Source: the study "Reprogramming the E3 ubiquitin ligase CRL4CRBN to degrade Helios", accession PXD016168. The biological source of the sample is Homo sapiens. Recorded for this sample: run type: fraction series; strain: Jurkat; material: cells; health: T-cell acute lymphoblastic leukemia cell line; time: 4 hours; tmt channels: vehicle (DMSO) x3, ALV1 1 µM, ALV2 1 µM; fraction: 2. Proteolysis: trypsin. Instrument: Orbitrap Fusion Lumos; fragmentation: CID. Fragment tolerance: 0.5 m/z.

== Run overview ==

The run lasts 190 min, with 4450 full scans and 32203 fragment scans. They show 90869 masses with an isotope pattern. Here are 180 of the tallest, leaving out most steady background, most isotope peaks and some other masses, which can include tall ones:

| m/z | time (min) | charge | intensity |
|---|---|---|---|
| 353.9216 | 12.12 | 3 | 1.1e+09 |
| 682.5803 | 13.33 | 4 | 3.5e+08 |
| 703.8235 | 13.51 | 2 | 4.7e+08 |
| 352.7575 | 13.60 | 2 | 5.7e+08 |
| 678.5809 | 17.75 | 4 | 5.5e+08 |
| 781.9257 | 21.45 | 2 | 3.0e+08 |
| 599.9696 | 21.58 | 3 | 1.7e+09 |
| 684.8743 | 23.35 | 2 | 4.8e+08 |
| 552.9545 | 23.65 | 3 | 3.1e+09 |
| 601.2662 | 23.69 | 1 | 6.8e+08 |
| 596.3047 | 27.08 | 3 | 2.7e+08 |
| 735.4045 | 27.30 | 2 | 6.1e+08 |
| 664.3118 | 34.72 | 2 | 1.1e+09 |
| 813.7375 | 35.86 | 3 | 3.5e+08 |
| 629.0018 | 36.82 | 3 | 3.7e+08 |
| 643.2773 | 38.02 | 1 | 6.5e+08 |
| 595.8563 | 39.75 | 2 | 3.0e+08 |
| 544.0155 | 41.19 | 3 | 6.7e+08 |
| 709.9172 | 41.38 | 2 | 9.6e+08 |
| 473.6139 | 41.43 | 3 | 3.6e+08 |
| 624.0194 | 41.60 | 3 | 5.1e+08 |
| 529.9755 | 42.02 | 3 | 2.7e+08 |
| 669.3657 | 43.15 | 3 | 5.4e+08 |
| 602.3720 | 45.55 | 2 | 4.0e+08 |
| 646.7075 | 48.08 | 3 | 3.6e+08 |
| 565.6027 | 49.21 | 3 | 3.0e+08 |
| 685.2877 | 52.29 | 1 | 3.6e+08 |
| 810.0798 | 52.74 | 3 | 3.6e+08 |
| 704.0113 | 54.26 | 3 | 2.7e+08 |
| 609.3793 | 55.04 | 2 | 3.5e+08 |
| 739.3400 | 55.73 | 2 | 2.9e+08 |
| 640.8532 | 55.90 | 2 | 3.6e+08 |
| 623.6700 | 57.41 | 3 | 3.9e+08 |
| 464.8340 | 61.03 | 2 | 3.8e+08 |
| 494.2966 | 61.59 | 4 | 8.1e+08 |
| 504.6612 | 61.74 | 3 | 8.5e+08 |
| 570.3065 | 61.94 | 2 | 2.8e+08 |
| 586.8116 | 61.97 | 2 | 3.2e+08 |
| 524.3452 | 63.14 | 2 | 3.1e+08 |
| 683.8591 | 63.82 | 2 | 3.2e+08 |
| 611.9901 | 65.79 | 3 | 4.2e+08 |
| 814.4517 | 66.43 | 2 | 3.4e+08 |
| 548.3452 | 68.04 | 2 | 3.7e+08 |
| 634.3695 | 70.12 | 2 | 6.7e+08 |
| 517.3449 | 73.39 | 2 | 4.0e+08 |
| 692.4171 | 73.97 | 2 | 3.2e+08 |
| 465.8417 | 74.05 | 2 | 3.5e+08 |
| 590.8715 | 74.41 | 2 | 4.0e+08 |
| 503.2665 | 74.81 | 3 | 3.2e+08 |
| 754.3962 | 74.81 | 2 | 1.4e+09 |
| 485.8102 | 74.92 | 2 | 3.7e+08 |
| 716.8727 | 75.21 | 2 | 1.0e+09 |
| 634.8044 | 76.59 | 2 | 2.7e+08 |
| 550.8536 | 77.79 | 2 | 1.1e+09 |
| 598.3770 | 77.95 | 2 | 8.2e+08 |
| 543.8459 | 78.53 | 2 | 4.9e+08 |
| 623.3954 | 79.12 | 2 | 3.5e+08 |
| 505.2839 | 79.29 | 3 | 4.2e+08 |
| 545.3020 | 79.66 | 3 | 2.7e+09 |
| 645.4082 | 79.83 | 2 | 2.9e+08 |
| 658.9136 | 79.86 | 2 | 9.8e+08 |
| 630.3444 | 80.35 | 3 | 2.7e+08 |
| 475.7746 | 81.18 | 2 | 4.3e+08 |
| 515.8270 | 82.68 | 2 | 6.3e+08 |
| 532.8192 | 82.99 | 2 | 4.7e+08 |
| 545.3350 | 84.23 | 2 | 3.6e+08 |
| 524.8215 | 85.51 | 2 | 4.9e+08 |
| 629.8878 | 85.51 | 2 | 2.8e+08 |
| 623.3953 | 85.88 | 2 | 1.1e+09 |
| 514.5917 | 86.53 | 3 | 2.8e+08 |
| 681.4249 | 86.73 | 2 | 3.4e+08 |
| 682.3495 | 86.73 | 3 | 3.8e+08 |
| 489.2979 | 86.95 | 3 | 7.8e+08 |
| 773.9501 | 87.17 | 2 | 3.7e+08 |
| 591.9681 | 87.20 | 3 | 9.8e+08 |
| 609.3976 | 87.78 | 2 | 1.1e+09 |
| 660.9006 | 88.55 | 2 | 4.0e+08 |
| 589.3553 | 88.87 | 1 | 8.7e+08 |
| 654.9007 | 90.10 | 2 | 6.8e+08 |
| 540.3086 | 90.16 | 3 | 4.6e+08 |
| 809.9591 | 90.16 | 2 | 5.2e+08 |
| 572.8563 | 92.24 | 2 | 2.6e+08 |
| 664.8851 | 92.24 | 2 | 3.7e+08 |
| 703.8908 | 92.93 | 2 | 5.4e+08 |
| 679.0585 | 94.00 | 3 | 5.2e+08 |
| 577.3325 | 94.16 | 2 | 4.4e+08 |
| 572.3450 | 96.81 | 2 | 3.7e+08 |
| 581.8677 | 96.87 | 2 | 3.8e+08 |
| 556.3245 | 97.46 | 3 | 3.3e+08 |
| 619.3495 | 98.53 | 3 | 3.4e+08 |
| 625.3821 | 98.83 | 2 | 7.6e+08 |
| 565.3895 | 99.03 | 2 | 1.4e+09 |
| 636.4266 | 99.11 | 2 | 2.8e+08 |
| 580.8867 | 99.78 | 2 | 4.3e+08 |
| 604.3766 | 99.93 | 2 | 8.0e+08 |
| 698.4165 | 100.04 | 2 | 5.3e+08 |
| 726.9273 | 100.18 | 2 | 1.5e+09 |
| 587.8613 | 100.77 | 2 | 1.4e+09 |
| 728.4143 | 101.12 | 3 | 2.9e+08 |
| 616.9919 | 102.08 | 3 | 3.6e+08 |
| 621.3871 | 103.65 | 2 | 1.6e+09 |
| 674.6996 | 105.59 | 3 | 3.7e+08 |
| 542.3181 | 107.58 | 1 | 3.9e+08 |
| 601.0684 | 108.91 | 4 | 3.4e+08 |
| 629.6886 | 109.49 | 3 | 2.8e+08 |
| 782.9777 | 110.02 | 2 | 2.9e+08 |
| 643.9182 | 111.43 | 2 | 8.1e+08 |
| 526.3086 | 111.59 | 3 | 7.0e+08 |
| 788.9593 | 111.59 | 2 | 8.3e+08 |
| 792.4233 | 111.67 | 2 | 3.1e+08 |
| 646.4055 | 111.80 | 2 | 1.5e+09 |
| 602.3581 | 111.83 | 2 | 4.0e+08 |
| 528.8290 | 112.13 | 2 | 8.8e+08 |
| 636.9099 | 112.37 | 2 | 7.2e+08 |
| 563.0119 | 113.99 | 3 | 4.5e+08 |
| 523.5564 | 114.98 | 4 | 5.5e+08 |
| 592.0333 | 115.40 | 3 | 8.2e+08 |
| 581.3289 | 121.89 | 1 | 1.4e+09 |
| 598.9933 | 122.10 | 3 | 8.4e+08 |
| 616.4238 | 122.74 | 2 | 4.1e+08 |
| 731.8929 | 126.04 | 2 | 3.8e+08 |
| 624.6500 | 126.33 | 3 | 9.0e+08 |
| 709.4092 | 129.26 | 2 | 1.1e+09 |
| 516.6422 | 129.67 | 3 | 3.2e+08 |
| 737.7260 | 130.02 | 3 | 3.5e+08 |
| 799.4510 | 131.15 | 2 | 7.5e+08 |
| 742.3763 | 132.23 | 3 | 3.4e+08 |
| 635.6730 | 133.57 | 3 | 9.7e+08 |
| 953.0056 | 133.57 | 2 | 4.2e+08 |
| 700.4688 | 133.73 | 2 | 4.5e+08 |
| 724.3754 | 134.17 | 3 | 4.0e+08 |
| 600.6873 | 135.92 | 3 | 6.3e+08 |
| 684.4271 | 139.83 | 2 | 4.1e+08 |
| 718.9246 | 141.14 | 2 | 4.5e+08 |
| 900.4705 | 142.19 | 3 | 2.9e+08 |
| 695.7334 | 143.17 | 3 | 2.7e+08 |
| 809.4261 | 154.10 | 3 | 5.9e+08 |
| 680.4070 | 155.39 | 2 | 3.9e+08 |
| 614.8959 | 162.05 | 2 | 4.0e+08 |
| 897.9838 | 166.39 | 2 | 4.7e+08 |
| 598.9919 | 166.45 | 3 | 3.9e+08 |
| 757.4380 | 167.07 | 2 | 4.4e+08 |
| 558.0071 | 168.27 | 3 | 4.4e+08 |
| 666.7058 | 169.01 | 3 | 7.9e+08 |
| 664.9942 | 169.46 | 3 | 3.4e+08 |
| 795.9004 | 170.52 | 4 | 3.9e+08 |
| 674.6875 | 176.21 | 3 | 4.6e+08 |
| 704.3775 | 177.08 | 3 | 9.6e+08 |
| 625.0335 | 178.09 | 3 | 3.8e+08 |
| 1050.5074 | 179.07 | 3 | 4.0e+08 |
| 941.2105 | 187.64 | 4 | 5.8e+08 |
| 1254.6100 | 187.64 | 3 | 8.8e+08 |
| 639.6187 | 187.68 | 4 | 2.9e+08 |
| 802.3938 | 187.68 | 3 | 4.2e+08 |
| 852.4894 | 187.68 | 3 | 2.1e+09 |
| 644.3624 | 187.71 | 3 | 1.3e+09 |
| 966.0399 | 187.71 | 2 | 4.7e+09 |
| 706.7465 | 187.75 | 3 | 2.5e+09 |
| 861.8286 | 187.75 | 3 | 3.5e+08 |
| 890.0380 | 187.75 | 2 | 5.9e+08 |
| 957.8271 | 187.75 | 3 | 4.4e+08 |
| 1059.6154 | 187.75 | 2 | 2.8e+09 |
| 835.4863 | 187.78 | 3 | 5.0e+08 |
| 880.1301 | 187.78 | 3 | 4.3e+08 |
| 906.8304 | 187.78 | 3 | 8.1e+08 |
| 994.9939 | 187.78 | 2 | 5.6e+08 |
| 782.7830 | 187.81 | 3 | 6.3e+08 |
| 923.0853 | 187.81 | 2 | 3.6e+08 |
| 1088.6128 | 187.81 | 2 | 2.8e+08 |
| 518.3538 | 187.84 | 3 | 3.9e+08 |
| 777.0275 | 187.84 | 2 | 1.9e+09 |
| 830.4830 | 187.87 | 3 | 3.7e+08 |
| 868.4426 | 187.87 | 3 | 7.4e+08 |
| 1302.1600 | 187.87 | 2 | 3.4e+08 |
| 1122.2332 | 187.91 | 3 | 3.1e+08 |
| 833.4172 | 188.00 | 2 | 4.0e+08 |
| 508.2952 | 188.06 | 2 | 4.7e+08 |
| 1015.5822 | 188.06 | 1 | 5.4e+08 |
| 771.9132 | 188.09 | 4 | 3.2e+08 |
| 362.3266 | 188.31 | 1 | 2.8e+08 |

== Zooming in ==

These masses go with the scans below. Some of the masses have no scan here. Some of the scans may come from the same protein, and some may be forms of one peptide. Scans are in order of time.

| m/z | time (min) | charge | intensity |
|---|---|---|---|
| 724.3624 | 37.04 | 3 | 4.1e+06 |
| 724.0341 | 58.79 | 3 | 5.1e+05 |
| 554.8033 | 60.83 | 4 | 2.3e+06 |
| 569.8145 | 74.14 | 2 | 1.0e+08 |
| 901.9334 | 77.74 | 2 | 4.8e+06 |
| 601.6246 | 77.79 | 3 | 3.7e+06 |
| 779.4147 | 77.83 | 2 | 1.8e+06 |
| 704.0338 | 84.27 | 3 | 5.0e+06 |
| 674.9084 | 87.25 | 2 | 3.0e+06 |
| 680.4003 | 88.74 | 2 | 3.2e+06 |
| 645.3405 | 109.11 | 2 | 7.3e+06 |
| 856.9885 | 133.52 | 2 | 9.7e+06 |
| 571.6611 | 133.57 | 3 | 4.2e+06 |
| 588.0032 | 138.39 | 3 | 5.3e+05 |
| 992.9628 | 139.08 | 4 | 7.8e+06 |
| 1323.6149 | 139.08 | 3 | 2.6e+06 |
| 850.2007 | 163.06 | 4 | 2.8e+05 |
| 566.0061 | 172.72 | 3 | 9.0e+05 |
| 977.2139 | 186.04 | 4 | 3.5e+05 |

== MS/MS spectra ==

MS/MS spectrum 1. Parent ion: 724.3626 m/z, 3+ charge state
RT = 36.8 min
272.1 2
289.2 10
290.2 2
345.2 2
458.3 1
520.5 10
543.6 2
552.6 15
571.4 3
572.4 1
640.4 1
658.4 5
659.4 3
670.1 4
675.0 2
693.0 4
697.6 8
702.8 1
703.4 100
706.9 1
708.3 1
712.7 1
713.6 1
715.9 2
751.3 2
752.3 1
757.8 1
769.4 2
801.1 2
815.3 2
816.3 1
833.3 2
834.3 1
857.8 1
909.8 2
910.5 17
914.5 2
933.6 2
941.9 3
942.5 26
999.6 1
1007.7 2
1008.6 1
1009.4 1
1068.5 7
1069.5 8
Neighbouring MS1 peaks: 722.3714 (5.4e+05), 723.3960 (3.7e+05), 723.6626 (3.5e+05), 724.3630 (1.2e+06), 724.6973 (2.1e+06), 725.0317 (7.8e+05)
Annotation: 552.6: y9++, 289.2: y2, 1068.5: b8, 658.4: b4, 670.1: b10++, 941.9: b15++, 571.4: b3, 272.1: y2-NH3, 572.4: b3 iso1
Match: [TMT6plex]-DLLSPPTDNRPGQM[Oxidation]DNR
ID confidence: 90%

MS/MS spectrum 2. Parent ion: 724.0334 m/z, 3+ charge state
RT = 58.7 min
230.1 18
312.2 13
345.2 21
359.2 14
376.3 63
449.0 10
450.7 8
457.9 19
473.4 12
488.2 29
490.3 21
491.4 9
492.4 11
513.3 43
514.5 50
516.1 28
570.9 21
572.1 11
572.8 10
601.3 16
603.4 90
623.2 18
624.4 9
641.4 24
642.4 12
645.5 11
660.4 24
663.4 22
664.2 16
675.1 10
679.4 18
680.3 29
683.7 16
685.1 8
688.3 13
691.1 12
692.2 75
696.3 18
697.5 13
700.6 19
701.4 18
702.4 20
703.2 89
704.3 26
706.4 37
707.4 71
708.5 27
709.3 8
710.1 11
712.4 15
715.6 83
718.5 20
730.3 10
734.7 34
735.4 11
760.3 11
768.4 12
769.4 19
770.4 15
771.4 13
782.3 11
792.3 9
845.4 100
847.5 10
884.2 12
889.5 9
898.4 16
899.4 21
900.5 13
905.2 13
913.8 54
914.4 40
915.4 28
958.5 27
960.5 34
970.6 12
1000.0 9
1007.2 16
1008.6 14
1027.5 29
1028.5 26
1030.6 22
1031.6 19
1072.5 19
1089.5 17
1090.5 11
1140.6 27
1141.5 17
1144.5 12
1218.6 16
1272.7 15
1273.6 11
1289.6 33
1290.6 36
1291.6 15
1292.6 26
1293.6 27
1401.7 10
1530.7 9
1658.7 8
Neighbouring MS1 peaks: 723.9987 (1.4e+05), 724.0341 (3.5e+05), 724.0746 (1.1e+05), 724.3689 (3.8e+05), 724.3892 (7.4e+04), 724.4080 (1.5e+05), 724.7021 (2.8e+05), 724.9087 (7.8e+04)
Annotation: 703.2: b4, 376.3: y1, 913.8: y14++, 514.5: b8++, 513.3: y2, 914.4: b7, 734.7: y11++, 1027.5: b8, 915.4: b7 iso1, 1140.6: b9, 704.3: b4 iso1, 641.4: y3, 1030.6: y6, 899.4: y5, 345.2: b1, 570.9: b9++, 457.9: b7++, 1141.5: b9 iso1, 898.4: b14++, 770.4: y4, 900.5: y5 iso1, 642.4: y3 iso1, 760.3: b5
Match: [TMT6plex]-N[Deamidated]NEDGPGLIMEEQHK[TMT6plex]
ID confidence: 75%
Not ruled out: [TMT6plex]-NN[Deamidated]EDGPGLIMEEQHK[TMT6plex] (15%)

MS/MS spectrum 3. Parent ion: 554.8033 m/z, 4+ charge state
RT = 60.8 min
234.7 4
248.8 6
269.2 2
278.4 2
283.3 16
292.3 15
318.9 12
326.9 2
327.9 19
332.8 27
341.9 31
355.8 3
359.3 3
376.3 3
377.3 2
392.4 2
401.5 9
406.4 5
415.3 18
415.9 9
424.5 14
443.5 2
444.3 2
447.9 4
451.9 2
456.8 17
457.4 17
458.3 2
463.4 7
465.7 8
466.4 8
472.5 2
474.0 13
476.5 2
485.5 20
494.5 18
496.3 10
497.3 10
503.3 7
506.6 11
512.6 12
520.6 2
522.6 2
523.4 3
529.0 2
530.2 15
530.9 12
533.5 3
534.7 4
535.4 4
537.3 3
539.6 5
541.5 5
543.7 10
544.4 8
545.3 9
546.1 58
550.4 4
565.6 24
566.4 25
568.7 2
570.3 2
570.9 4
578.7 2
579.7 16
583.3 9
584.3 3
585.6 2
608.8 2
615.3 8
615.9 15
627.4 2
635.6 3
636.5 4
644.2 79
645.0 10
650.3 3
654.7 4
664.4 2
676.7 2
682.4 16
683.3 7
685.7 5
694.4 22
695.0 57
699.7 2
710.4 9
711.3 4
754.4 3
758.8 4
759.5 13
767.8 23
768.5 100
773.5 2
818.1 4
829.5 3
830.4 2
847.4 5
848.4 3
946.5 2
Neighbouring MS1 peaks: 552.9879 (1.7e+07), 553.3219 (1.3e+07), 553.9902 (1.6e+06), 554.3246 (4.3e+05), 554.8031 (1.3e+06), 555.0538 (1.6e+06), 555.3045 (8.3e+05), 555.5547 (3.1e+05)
Annotation: 644.2: y10++, 341.9: b4++, 767.8: y12++, 694.4: y11++, 494.5: b7++, 415.3: b5++, 579.7: b9++, 682.4: b4, 292.3: b3++, 424.5: y5++, 474.0: y6++, 512.6: y12+++, 543.7: b8++, 496.3: b2, 583.3: b3, 710.4: y4, 683.3: b4 iso1, 847.4: y5, 711.3: y4 iso1, 376.3: y1, 848.4: y5 iso1, 584.3: b3 iso1, 664.4: b4-H2O
Match: [TMT6plex]-EHSVFTGVAIVHC[Carbamidomethyl]SSK[TMT6plex]
ID confidence: 99%

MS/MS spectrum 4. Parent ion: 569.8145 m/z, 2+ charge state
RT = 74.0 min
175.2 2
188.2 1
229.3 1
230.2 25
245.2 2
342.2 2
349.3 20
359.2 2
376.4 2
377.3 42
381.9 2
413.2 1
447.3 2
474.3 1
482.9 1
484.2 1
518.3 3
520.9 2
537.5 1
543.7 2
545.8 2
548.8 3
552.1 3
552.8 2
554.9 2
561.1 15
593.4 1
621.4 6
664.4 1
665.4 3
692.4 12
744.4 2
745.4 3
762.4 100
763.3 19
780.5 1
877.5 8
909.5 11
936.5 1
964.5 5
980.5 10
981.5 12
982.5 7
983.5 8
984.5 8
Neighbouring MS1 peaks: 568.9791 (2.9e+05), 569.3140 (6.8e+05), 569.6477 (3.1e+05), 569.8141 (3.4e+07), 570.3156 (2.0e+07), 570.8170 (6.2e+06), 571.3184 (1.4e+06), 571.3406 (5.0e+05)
Annotation: 762.4: y7, 377.3: b1, 349.3: a1, 763.3: y7 iso1, 561.1: prec-H2O++, 692.4: b4, 877.5: b6, 621.4: b3, 964.5: b7, 665.4: y6, 518.3: y5, 359.2: y3-NH3, 175.2: y1
Match: [TMT6plex]-FPFAANSR
ID confidence: 99%

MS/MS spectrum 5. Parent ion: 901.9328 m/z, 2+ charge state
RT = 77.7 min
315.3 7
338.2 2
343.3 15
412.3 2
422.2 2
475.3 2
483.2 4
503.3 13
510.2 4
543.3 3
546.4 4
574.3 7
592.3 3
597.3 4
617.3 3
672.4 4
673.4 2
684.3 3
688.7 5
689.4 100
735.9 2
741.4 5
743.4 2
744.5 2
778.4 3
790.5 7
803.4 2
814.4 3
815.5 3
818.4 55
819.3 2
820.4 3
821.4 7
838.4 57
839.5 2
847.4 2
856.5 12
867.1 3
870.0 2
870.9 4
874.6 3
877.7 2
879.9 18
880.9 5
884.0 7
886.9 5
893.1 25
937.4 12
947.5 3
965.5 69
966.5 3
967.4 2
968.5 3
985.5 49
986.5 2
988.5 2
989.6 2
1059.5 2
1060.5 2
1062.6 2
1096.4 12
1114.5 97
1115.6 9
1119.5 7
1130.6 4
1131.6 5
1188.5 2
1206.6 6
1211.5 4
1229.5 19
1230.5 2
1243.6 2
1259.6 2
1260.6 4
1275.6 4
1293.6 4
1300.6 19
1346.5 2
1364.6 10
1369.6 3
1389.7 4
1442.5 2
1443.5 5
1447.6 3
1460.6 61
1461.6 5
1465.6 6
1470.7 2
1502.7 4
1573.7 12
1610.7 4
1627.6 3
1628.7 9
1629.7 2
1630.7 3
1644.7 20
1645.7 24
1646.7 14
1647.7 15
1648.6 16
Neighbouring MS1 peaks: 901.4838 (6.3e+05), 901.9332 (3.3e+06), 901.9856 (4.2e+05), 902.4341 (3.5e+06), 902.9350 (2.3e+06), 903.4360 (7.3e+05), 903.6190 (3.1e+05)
Annotation: 689.4: b4, 1114.5: y10, 965.5: b6, 1460.6: y13, 838.4: y8, 818.4: b5, 985.5: y9, 893.1: prec-H2O++, 1229.5: y11, 1300.6: y12, 343.3: b1, 503.3: b2, 937.4: a6, 1096.4: y10-H2O, 1364.6: b11, 1628.7: b13, 1115.6: y10 iso1, 315.3: a1, 574.3: b3, 821.4: y8-NH3, 1119.5: b8, 1465.6: b12, 1206.6: b9, 1443.5: y13-NH3, 1461.6: y13 iso1, 741.4: y7, 546.4: a3, 597.3: y5, 1610.7: b13-H2O, 1211.5: y11-H2O, 1275.6: b10-H2O, 1293.6: b10, 510.2: y4, 820.4: y8-H2O, 966.5: b6 iso1, 1447.6: b12-H2O, 684.3: y6, 947.5: b6-H2O, 968.5: y9-NH3, 839.5: y8 iso1, 1442.5: y13-H2O, 1346.5: b11-H2O, 986.5: y9 iso1, 1629.7: b13 iso1, 1062.6: b7, 1188.5: b9-H2O, 475.3: a2, 819.3: b5 iso1, 338.2: y2, 422.2: y3-NH3, 1230.5: y11 iso1
Match: [TMT6plex]-IC[Carbamidomethyl]ADEFPGSSATYR
ID confidence: 99%

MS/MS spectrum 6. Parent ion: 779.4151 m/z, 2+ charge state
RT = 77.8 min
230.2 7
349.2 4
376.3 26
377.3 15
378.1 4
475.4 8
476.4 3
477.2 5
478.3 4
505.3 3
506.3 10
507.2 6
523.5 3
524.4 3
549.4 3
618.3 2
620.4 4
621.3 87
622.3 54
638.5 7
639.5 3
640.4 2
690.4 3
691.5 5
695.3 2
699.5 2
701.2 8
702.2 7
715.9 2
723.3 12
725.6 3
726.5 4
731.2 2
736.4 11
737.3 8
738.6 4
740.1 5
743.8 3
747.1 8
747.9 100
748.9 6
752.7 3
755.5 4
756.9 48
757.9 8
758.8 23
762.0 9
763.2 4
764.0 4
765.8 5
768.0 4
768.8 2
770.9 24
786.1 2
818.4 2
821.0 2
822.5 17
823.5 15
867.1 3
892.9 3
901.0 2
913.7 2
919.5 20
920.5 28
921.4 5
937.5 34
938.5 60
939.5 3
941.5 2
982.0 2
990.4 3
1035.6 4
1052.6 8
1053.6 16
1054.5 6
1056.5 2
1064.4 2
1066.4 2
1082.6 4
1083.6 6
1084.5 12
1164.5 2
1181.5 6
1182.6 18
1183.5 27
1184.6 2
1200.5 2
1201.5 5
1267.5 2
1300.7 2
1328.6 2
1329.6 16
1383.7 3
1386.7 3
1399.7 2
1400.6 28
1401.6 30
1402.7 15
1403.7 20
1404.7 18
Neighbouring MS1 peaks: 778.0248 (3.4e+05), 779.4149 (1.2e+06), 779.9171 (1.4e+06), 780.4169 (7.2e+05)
Annotation: 621.3: b3, 937.5: y6, 920.5: b6, 376.3: y1, 919.5: y6-H2O, 1182.6: b8, 822.5: y5, 377.3: b1, 736.4: b4, 506.3: b2, 1052.6: y7, 475.4: y2, 638.5: y3, 1083.6: b7, 1181.5: y8, 921.4: b6 iso1, 378.1: b1 iso1, 1035.6: y7-NH3, 349.2: a1, 639.5: y3 iso1, 725.6: y4, 476.4: y2 iso1
Match: [TMT6plex]-FEDS[Formyl]PSYVK[TMT6plex]
ID confidence: 90%

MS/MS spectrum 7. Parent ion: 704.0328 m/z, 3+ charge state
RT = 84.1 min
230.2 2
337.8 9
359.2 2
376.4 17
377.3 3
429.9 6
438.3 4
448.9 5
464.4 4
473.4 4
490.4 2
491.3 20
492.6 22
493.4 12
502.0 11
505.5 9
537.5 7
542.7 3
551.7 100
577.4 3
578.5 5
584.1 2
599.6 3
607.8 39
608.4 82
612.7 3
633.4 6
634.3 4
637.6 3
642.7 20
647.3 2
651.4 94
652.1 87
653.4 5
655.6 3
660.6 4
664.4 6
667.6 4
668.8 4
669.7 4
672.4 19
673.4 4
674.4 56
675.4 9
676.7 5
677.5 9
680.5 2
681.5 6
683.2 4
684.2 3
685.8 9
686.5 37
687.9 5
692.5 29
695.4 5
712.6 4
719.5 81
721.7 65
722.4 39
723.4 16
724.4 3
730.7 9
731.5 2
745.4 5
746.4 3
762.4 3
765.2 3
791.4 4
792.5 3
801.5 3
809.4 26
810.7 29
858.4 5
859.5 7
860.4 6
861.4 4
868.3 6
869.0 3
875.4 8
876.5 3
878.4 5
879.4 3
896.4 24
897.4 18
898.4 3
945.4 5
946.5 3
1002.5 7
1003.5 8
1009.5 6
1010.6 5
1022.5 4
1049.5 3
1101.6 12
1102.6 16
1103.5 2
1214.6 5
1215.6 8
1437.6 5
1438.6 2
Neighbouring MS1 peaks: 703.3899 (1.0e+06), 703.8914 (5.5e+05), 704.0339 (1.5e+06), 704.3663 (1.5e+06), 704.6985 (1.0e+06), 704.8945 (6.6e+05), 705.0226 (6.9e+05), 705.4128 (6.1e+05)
Annotation: 551.7: b9++, 651.4: y3, 721.7: b13-H2O++, 674.4: y11-H2O++, 722.4: y4, 607.8: b10++, 810.7: b14++, 809.4: y5, 896.4: y6, 491.3: y2, 376.4: y1, 723.4: y4 iso1, 1101.6: b9, 502.0: b8++, 685.8: b12-H2O++, 505.5: y7++, 730.7: b13++, 875.4: y15-NH3++ or y15-H2O++, 1002.5: b8, 1009.5: y7, 633.4: y3-H2O, 858.4: b6, 945.4: b7, 745.4: b5, 1214.6: b10, 377.3: y1 iso1, 946.5: b7 iso1, 746.4: b5 iso1, 359.2: y1-NH3
Match: [TMT6plex]-NQGSELSGVISSAC[Carbamidomethyl]DK[TMT6plex]
ID confidence: 99%

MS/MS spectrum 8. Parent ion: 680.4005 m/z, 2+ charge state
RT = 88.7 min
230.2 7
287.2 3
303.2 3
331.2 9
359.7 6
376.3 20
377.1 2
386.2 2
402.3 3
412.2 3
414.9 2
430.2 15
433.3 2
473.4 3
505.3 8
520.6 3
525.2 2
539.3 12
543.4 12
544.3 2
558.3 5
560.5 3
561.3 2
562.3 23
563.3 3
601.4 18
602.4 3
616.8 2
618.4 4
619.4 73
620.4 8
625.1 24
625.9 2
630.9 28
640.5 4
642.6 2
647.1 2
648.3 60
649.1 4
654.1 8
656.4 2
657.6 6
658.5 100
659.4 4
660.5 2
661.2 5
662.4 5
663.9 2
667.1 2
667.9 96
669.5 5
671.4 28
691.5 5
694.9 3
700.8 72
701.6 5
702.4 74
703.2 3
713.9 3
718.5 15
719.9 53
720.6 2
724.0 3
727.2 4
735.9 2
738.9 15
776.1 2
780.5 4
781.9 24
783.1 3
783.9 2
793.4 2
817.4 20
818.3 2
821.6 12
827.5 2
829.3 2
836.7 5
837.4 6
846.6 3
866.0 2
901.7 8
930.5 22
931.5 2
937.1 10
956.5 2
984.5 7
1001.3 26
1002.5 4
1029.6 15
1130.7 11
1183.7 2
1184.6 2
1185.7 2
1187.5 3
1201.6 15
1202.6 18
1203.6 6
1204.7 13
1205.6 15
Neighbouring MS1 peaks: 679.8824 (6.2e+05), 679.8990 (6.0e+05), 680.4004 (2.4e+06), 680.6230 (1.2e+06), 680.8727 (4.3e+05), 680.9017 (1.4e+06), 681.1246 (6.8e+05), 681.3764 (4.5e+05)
Annotation: 658.5: b4, 702.4: y3, 671.4: prec-H2O++, 930.5: y5, 376.3: y1, 817.4: y4, 1029.6: y6, 430.2: b2, 821.6: b5, 539.3: y2, 543.4: b3, 331.2: b1, 984.5: b6, 659.4: b4 iso1, 703.2: y3 iso1, 303.2: a1, 402.3: a2, 412.2: b2-H2O, 818.3: y4 iso1, 956.5: a6, 544.3: b3 iso1, 377.1: y1 iso1, 931.5: y5 iso1
Match: [TMT6plex]-TVLDYYK[TMT6plex]
ID confidence: 99%

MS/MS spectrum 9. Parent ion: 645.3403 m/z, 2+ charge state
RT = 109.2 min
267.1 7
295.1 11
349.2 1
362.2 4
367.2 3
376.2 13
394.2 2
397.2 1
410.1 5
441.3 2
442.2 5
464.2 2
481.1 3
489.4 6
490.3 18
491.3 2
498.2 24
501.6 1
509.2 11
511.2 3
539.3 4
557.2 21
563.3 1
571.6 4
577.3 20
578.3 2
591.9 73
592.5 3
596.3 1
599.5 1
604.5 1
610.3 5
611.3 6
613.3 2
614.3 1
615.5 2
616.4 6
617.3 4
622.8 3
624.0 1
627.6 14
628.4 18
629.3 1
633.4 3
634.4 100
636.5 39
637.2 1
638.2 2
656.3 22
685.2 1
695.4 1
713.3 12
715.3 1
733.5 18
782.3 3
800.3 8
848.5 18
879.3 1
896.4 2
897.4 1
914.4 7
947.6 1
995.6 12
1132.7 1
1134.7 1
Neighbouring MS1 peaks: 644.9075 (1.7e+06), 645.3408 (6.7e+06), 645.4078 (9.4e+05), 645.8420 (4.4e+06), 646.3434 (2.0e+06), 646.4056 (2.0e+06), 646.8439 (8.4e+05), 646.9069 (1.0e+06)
Annotation: 634.4: y4, 636.5: prec-H2O++, 498.2: y7++, 656.3: b5, 557.2: b4, 577.3: y3, 733.5: y5, 628.4: a5, 490.3: y2, 848.5: y6, 376.2: y1, 995.6: y7, 713.3: b6, 295.1: b2, 800.3: b7, 267.1: a2, 914.4: b8, 616.4: y4-H2O, 442.2: b3, 539.3: b4-H2O, 782.3: b7-H2O, 367.2: y5++, 491.3: y2 iso1, 578.3: y3 iso1
Match: FFFDVGSNK[TMT6plex]
ID confidence: 99%

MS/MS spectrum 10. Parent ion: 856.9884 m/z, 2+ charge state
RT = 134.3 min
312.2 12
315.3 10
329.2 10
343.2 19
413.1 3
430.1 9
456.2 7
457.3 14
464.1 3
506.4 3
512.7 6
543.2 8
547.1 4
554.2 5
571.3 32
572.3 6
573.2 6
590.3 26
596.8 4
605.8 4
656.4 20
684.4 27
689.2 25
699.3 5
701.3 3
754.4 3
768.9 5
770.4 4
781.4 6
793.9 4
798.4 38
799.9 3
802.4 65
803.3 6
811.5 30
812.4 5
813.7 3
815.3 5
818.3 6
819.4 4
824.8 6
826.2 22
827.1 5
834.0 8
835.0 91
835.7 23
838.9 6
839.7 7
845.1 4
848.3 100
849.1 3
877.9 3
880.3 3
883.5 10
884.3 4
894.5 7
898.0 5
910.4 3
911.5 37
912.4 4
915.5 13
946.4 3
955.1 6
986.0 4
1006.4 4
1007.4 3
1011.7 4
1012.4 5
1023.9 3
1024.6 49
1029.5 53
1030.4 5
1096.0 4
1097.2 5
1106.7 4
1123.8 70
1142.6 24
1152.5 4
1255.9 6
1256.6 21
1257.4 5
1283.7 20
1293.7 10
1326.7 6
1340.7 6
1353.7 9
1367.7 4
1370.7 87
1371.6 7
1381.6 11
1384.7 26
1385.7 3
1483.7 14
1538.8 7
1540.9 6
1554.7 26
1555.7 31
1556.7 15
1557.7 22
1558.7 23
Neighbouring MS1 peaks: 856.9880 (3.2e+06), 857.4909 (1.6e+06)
Annotation: 848.3: prec-H2O++, 1370.7: y12, 1123.8: b8, 802.4: y7, 1029.5: y9, 1024.6: b7, 798.4: b5, 911.5: b6, 571.3: b3, 684.4: b4, 1384.7: b10, 590.3: y5, 689.2: y6, 1142.6: y10, 1256.6: y11, 656.4: a4, 1283.7: b9, 343.2: b1, 457.3: b2, 915.5: y8, 312.2: y3-NH3, 315.3: a1, 329.2: y3, 883.5: a6, 430.1: y4, 1353.7: y12-NH3, 1538.8: b12, 1371.6: y12 iso1, 894.5: b6-NH3, 573.2: y5-NH3, 803.3: y7 iso1, 781.4: b5-NH3, 1030.4: y9 iso1, 1257.4: y11 iso1, 554.2: b3-NH3, 1012.4: y9-NH3, 1367.7: b10-NH3, 770.4: a5, 912.4: b6 iso1, 1106.7: b8-NH3, 413.1: y4-NH3, 1385.7: b10 iso1
Match: [TMT6plex]-INNINILVC[Carbamidomethyl]TPGR
ID confidence: 99%

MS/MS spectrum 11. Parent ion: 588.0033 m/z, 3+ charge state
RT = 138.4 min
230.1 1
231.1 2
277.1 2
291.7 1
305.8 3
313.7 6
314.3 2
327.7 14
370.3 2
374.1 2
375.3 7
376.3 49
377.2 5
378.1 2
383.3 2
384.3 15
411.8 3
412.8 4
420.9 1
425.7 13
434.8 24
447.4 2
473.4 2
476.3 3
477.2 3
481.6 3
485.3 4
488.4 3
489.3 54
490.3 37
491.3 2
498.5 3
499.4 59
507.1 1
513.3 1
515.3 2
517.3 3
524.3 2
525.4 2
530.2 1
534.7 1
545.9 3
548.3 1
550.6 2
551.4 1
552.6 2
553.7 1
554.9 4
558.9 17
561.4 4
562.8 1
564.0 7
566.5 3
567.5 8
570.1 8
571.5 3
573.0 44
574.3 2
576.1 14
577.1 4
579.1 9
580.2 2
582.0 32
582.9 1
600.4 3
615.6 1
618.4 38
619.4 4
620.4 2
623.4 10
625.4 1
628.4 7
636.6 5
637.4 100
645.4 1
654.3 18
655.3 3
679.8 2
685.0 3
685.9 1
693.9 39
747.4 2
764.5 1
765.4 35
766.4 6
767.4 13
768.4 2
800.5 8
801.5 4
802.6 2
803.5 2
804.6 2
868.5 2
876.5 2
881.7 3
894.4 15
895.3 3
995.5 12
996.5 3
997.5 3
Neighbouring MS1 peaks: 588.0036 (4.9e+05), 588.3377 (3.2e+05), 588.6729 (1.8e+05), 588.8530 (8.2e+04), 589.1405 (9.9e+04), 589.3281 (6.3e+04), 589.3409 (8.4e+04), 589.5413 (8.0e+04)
Annotation: 637.4: b8++, 499.4: b6++, 489.3: y2, 376.3: y1, 573.0: b7++, 693.9: b9++, 618.4: y3, 765.4: y4, 582.0: prec-H2O+++, 434.8: b5++, 654.3: b3, 384.3: b4++, 894.4: y5, 327.7: b3++, 425.7: b5-H2O++, 767.4: b4, 995.5: y6, 623.4: y8++, 766.4: y4 iso1, 377.2: y1 iso1, 554.9: y7++, 619.4: y3 iso1, 996.5: y6 iso1, 517.3: b2, 600.4: y3-H2O, 895.3: y5 iso1, 655.3: b3 iso1, 868.5: b5, 768.4: b4 iso1
Match: [TMT6plex]-WTHLTEFELK[TMT6plex]
ID confidence: 99%

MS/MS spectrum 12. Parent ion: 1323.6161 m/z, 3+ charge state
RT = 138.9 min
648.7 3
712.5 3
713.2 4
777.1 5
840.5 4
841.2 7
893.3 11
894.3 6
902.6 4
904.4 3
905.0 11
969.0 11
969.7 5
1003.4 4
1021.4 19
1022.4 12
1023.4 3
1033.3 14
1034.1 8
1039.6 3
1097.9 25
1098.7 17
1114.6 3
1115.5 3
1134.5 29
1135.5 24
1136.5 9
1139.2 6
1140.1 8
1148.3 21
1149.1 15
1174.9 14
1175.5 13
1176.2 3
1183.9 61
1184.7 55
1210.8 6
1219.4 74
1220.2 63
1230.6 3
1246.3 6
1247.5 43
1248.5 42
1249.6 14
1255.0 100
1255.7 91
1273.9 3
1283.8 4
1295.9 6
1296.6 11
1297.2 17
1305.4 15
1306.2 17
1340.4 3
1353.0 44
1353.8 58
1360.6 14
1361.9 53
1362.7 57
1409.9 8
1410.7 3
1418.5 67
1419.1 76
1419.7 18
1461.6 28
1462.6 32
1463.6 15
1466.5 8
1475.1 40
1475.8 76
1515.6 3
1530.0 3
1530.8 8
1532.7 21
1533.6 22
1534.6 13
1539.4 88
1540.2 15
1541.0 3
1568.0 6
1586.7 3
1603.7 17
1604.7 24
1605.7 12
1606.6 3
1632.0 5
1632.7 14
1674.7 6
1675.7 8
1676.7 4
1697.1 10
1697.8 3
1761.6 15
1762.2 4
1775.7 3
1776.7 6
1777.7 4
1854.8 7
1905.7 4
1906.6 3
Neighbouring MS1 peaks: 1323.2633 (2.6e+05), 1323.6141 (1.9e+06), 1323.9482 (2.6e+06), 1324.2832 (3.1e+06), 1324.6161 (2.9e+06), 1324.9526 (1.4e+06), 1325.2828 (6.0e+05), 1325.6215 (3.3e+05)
Annotation: 1255.0: b20++, 1219.4: b19++, 1418.5: b23++, 1183.9: b18++, 1361.9: b22++, 1247.5: y11, 1248.5: y11 iso1, 1475.1: b24++, 1462.6: y13 iso1, 1134.5: y10, 1461.6: y13, 1097.9: b16++, 1135.5: y10 iso1, 1533.6: b11-H2O, 1148.3: b17++, 1532.7: y14, 1021.4: y9, 1603.7: y15, 1305.4: b21++, 1360.6: y12, 1174.9: b18-H2O++ or b18-NH3++, 1033.3: b15++, 1534.6: b11-H2O iso1, 1022.4: y9 iso1, 1296.6: b21-NH3++ or b21-H2O++, 893.3: y8, 894.3: y8 iso1, 1674.7: y16, 1632.0: b27++, 840.5: b12++, 902.6: b6, 1775.7: y17, 904.4: b13++, 1230.6: y11-NH3, 712.5: b10++, 1586.7: y15-NH3, 1039.6: b7, 1515.6: y14-NH3
Match: [TMT6plex]-AAC[Carbamidomethyl]EQLHQQQQQQQEETAAATLLLQGEEEGEED
ID confidence: 99%

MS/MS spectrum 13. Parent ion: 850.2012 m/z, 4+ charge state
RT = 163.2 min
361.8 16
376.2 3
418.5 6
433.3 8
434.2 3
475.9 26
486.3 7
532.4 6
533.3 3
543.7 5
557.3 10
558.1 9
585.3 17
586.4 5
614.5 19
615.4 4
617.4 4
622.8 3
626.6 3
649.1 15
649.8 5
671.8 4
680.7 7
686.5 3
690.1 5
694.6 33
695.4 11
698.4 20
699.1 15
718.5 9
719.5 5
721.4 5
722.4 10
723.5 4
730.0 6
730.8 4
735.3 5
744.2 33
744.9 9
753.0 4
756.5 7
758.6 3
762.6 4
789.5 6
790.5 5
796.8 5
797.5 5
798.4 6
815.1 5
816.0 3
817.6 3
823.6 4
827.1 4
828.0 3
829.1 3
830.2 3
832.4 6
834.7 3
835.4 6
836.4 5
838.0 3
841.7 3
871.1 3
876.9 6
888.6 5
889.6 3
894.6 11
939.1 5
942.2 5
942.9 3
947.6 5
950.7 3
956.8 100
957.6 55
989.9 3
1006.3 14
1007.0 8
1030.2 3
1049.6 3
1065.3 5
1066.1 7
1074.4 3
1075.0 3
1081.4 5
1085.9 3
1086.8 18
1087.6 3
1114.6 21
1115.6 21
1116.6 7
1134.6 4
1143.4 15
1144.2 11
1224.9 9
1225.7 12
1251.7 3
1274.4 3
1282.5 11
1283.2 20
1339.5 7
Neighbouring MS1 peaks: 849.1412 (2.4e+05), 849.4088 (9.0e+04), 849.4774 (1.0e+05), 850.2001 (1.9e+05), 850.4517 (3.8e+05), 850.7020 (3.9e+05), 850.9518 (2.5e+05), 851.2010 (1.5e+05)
Annotation: 956.8: y15++, 694.6: b11++, 744.2: b12++, 475.9: b8++, 1114.6: y8, 614.5: b10++, 585.3: b5, 361.8: b6++, 1143.4: y18++, 1006.3: y16++, 1282.5: y20++, 557.3: b9++ or a5, 722.4: b6, 718.5: y4, 1224.9: y19++, 433.3: y2, 486.3: b4, 532.4: y3, 835.4: b7, 789.5: y5, 586.4: b5 iso1, 719.5: y4 iso1, 888.6: y6, 723.5: b6 iso1, 376.2: y1, 950.7: b8, 434.2: y2 iso1, 1251.7: y9, 889.6: y6 iso1
Match: [TMT6plex]-AGGAVHIDYNC[Carbamidomethyl]VPSVIYTHPEVAWVGK[TMT6plex]
ID confidence: 99%

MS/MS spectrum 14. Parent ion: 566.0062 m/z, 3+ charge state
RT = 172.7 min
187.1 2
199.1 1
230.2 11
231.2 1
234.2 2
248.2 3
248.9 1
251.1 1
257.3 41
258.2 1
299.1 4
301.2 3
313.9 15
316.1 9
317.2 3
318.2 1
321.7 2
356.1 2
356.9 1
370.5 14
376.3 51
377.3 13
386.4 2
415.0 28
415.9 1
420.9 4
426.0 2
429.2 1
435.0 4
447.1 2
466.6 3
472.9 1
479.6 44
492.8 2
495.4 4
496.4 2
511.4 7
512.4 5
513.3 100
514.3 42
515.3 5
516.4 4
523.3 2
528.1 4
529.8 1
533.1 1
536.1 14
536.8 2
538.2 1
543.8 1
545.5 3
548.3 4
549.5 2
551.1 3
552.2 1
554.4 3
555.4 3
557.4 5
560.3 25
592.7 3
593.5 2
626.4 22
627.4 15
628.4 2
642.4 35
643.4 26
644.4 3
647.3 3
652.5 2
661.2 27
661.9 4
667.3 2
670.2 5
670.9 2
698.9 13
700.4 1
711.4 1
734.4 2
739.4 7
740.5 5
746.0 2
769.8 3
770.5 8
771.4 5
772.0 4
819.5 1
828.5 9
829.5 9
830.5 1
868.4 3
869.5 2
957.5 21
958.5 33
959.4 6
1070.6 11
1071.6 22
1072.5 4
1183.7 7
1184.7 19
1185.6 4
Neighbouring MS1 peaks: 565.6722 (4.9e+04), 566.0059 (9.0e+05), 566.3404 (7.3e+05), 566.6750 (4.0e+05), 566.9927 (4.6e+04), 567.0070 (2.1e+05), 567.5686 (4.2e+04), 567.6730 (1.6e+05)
Annotation: 513.3: y2, 376.3: y1, 479.6: b6++, 514.3: y2 iso1, 257.3: y2++, 642.4: b4, 415.0: b5++, 661.2: b9++, 560.3: prec-H2O+++, 626.4: y3, 957.5: b6, 313.9: y3++, 536.1: b7++, 370.5: y4++, 377.3: y1 iso1, 1070.6: b7, 828.5: b5, 1183.7: b8, 511.4: b3, 739.4: y4, 495.4: y2-H2O, 435.0: y5++, 301.2: b1
Match: [TMT6plex]-APLMWELIHK[TMT6plex]
ID confidence: 99%

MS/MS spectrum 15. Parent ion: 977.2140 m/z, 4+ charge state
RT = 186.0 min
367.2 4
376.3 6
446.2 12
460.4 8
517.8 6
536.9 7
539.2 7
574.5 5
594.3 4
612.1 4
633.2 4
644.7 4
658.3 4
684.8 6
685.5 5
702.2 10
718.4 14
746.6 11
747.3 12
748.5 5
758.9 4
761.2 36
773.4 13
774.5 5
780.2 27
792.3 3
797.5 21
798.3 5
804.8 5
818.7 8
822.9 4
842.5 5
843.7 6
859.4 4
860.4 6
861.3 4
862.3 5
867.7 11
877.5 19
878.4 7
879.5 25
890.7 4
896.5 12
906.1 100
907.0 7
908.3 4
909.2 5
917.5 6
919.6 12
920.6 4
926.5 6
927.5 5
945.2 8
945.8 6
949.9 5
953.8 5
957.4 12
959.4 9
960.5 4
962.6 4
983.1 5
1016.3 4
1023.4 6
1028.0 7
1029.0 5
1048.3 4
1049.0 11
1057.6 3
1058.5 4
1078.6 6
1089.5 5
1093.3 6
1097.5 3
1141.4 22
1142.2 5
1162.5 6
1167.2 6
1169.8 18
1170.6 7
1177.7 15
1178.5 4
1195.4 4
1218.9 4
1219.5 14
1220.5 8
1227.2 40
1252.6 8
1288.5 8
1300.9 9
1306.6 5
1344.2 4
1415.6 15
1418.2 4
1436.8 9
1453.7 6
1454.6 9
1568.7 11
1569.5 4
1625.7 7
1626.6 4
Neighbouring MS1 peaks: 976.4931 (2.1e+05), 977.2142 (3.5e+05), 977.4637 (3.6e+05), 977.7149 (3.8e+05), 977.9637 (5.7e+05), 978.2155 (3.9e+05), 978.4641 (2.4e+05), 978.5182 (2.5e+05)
Annotation: 906.1: y11++, 1227.2: y17++, 761.2: y15+++, 780.2: y16+++, 1141.4: y15++, 797.5: y9++, 877.5: y10++, 1169.8: y16++, 1219.5: b9, 718.4: y7++, 773.4: b5, 446.2: b2, 957.4: b7-H2O, 896.5: y19+++, 919.6: y3, 1568.7: b12, 867.7: y18+++, 1436.8: b24++, 1300.9: y18++, 1220.5: b9 iso1, 1288.5: b10-H2O, 1625.7: b13, 1453.7: b11, 926.5: b15++, 860.4: b6, 376.3: y1, 774.5: b5 iso1, 1306.6: b10, 983.1: b16++, 1626.6: b13 iso1, 658.3: b4, 920.6: y3 iso1, 1344.2: y19++, 1569.5: b12 iso1
Match: [TMT6plex]-SEPDDSDPFSFDGPEIMGC[Carbamidomethyl]TGC[Carbamidomethyl]QIDWK[TMT6plex]K[TMT6plex]
ID confidence: 99%

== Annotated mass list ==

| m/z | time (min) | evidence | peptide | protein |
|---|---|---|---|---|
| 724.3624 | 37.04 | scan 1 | [TMT6plex]-DLLSPPTDNRPGQM[Oxidation]DNR | KDM2B |
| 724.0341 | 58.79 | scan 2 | [TMT6plex]-N[Deamidated]NEDGPGLIMEEQHK[TMT6plex] (site uncertain) | METTL2A (or a close relative) |
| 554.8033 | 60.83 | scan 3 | [TMT6plex]-EHSVFTGVAIVHC[Carbamidomethyl]SSK[TMT6plex] | ASMTL |
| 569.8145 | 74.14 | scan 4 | [TMT6plex]-FPFAANSR | DLD |
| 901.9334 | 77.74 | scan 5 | [TMT6plex]-IC[Carbamidomethyl]ADEFPGSSATYR | METTL2A (or a close relative) |
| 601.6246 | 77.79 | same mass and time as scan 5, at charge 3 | [TMT6plex]-IC[Carbamidomethyl]ADEFPGSSATYR | METTL2A (or a close relative) |
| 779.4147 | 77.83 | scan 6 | [TMT6plex]-FEDS[Formyl]PSYVK[TMT6plex] | SMARCA5 |
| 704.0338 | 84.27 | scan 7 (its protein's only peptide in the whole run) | [TMT6plex]-NQGSELSGVISSAC[Carbamidomethyl]DK[TMT6plex] | BUB1 (rests on one peptide) |
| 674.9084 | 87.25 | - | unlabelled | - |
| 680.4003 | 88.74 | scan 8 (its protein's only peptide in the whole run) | [TMT6plex]-TVLDYYK[TMT6plex] | KCTD20 (rests on one peptide) |
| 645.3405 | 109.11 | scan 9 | FFFDVGSNK[TMT6plex] | PURA |
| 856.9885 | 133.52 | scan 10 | [TMT6plex]-INNINILVC[Carbamidomethyl]TPGR | DDX10 |
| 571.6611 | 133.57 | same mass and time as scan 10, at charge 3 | [TMT6plex]-INNINILVC[Carbamidomethyl]TPGR | DDX10 |
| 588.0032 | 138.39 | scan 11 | [TMT6plex]-WTHLTEFELK[TMT6plex] | KDM2B |
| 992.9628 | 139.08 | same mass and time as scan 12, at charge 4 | [TMT6plex]-AAC[Carbamidomethyl]EQLHQQQQQQQEETAAATLLLQGEEEGEED | PURA |
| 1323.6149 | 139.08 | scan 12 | [TMT6plex]-AAC[Carbamidomethyl]EQLHQQQQQQQEETAAATLLLQGEEEGEED | PURA |
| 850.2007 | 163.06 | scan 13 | [TMT6plex]-AGGAVHIDYNC[Carbamidomethyl]VPSVIYTHPEVAWVGK[TMT6plex] | DLD |
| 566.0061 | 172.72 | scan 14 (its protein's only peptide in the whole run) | [TMT6plex]-APLMWELIHK[TMT6plex] | METTL15 (rests on one peptide) |
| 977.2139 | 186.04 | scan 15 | [TMT6plex]-SEPDDSDPFSFDGPEIMGC[Carbamidomethyl]TGC[Carbamidomethyl]QIDWK[TMT6plex]K[TMT6plex] | NAP1L1 |

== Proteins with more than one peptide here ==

- Scans 1 and 11: 2 peptides of Lysine-specific demethylase 2B (KDM2B, Q8NHM5). These scans cover residues 506-515 and 1193-1209 of its 1336 residues.
- Scans 2 and 5: 2 peptides of tRNA N(3)-cytidine methyltransferase METTL2A (METTL2A, Q96IZ6). These scans cover residues 128-142 and 170-183 of its 378 residues. Each could also come from a close relative.
- Scans 4 and 13: 2 peptides of Dihydrolipoyl dehydrogenase, mitochondrial (DLD, P09622). These scans cover residues 378-404 and 421-428 of its 509 residues.
- Scans 9 and 12: 2 peptides of Transcriptional activator protein Pur-alpha (PURA, Q00577). These scans cover residues 231-239 and 290-322 of its 322 residues.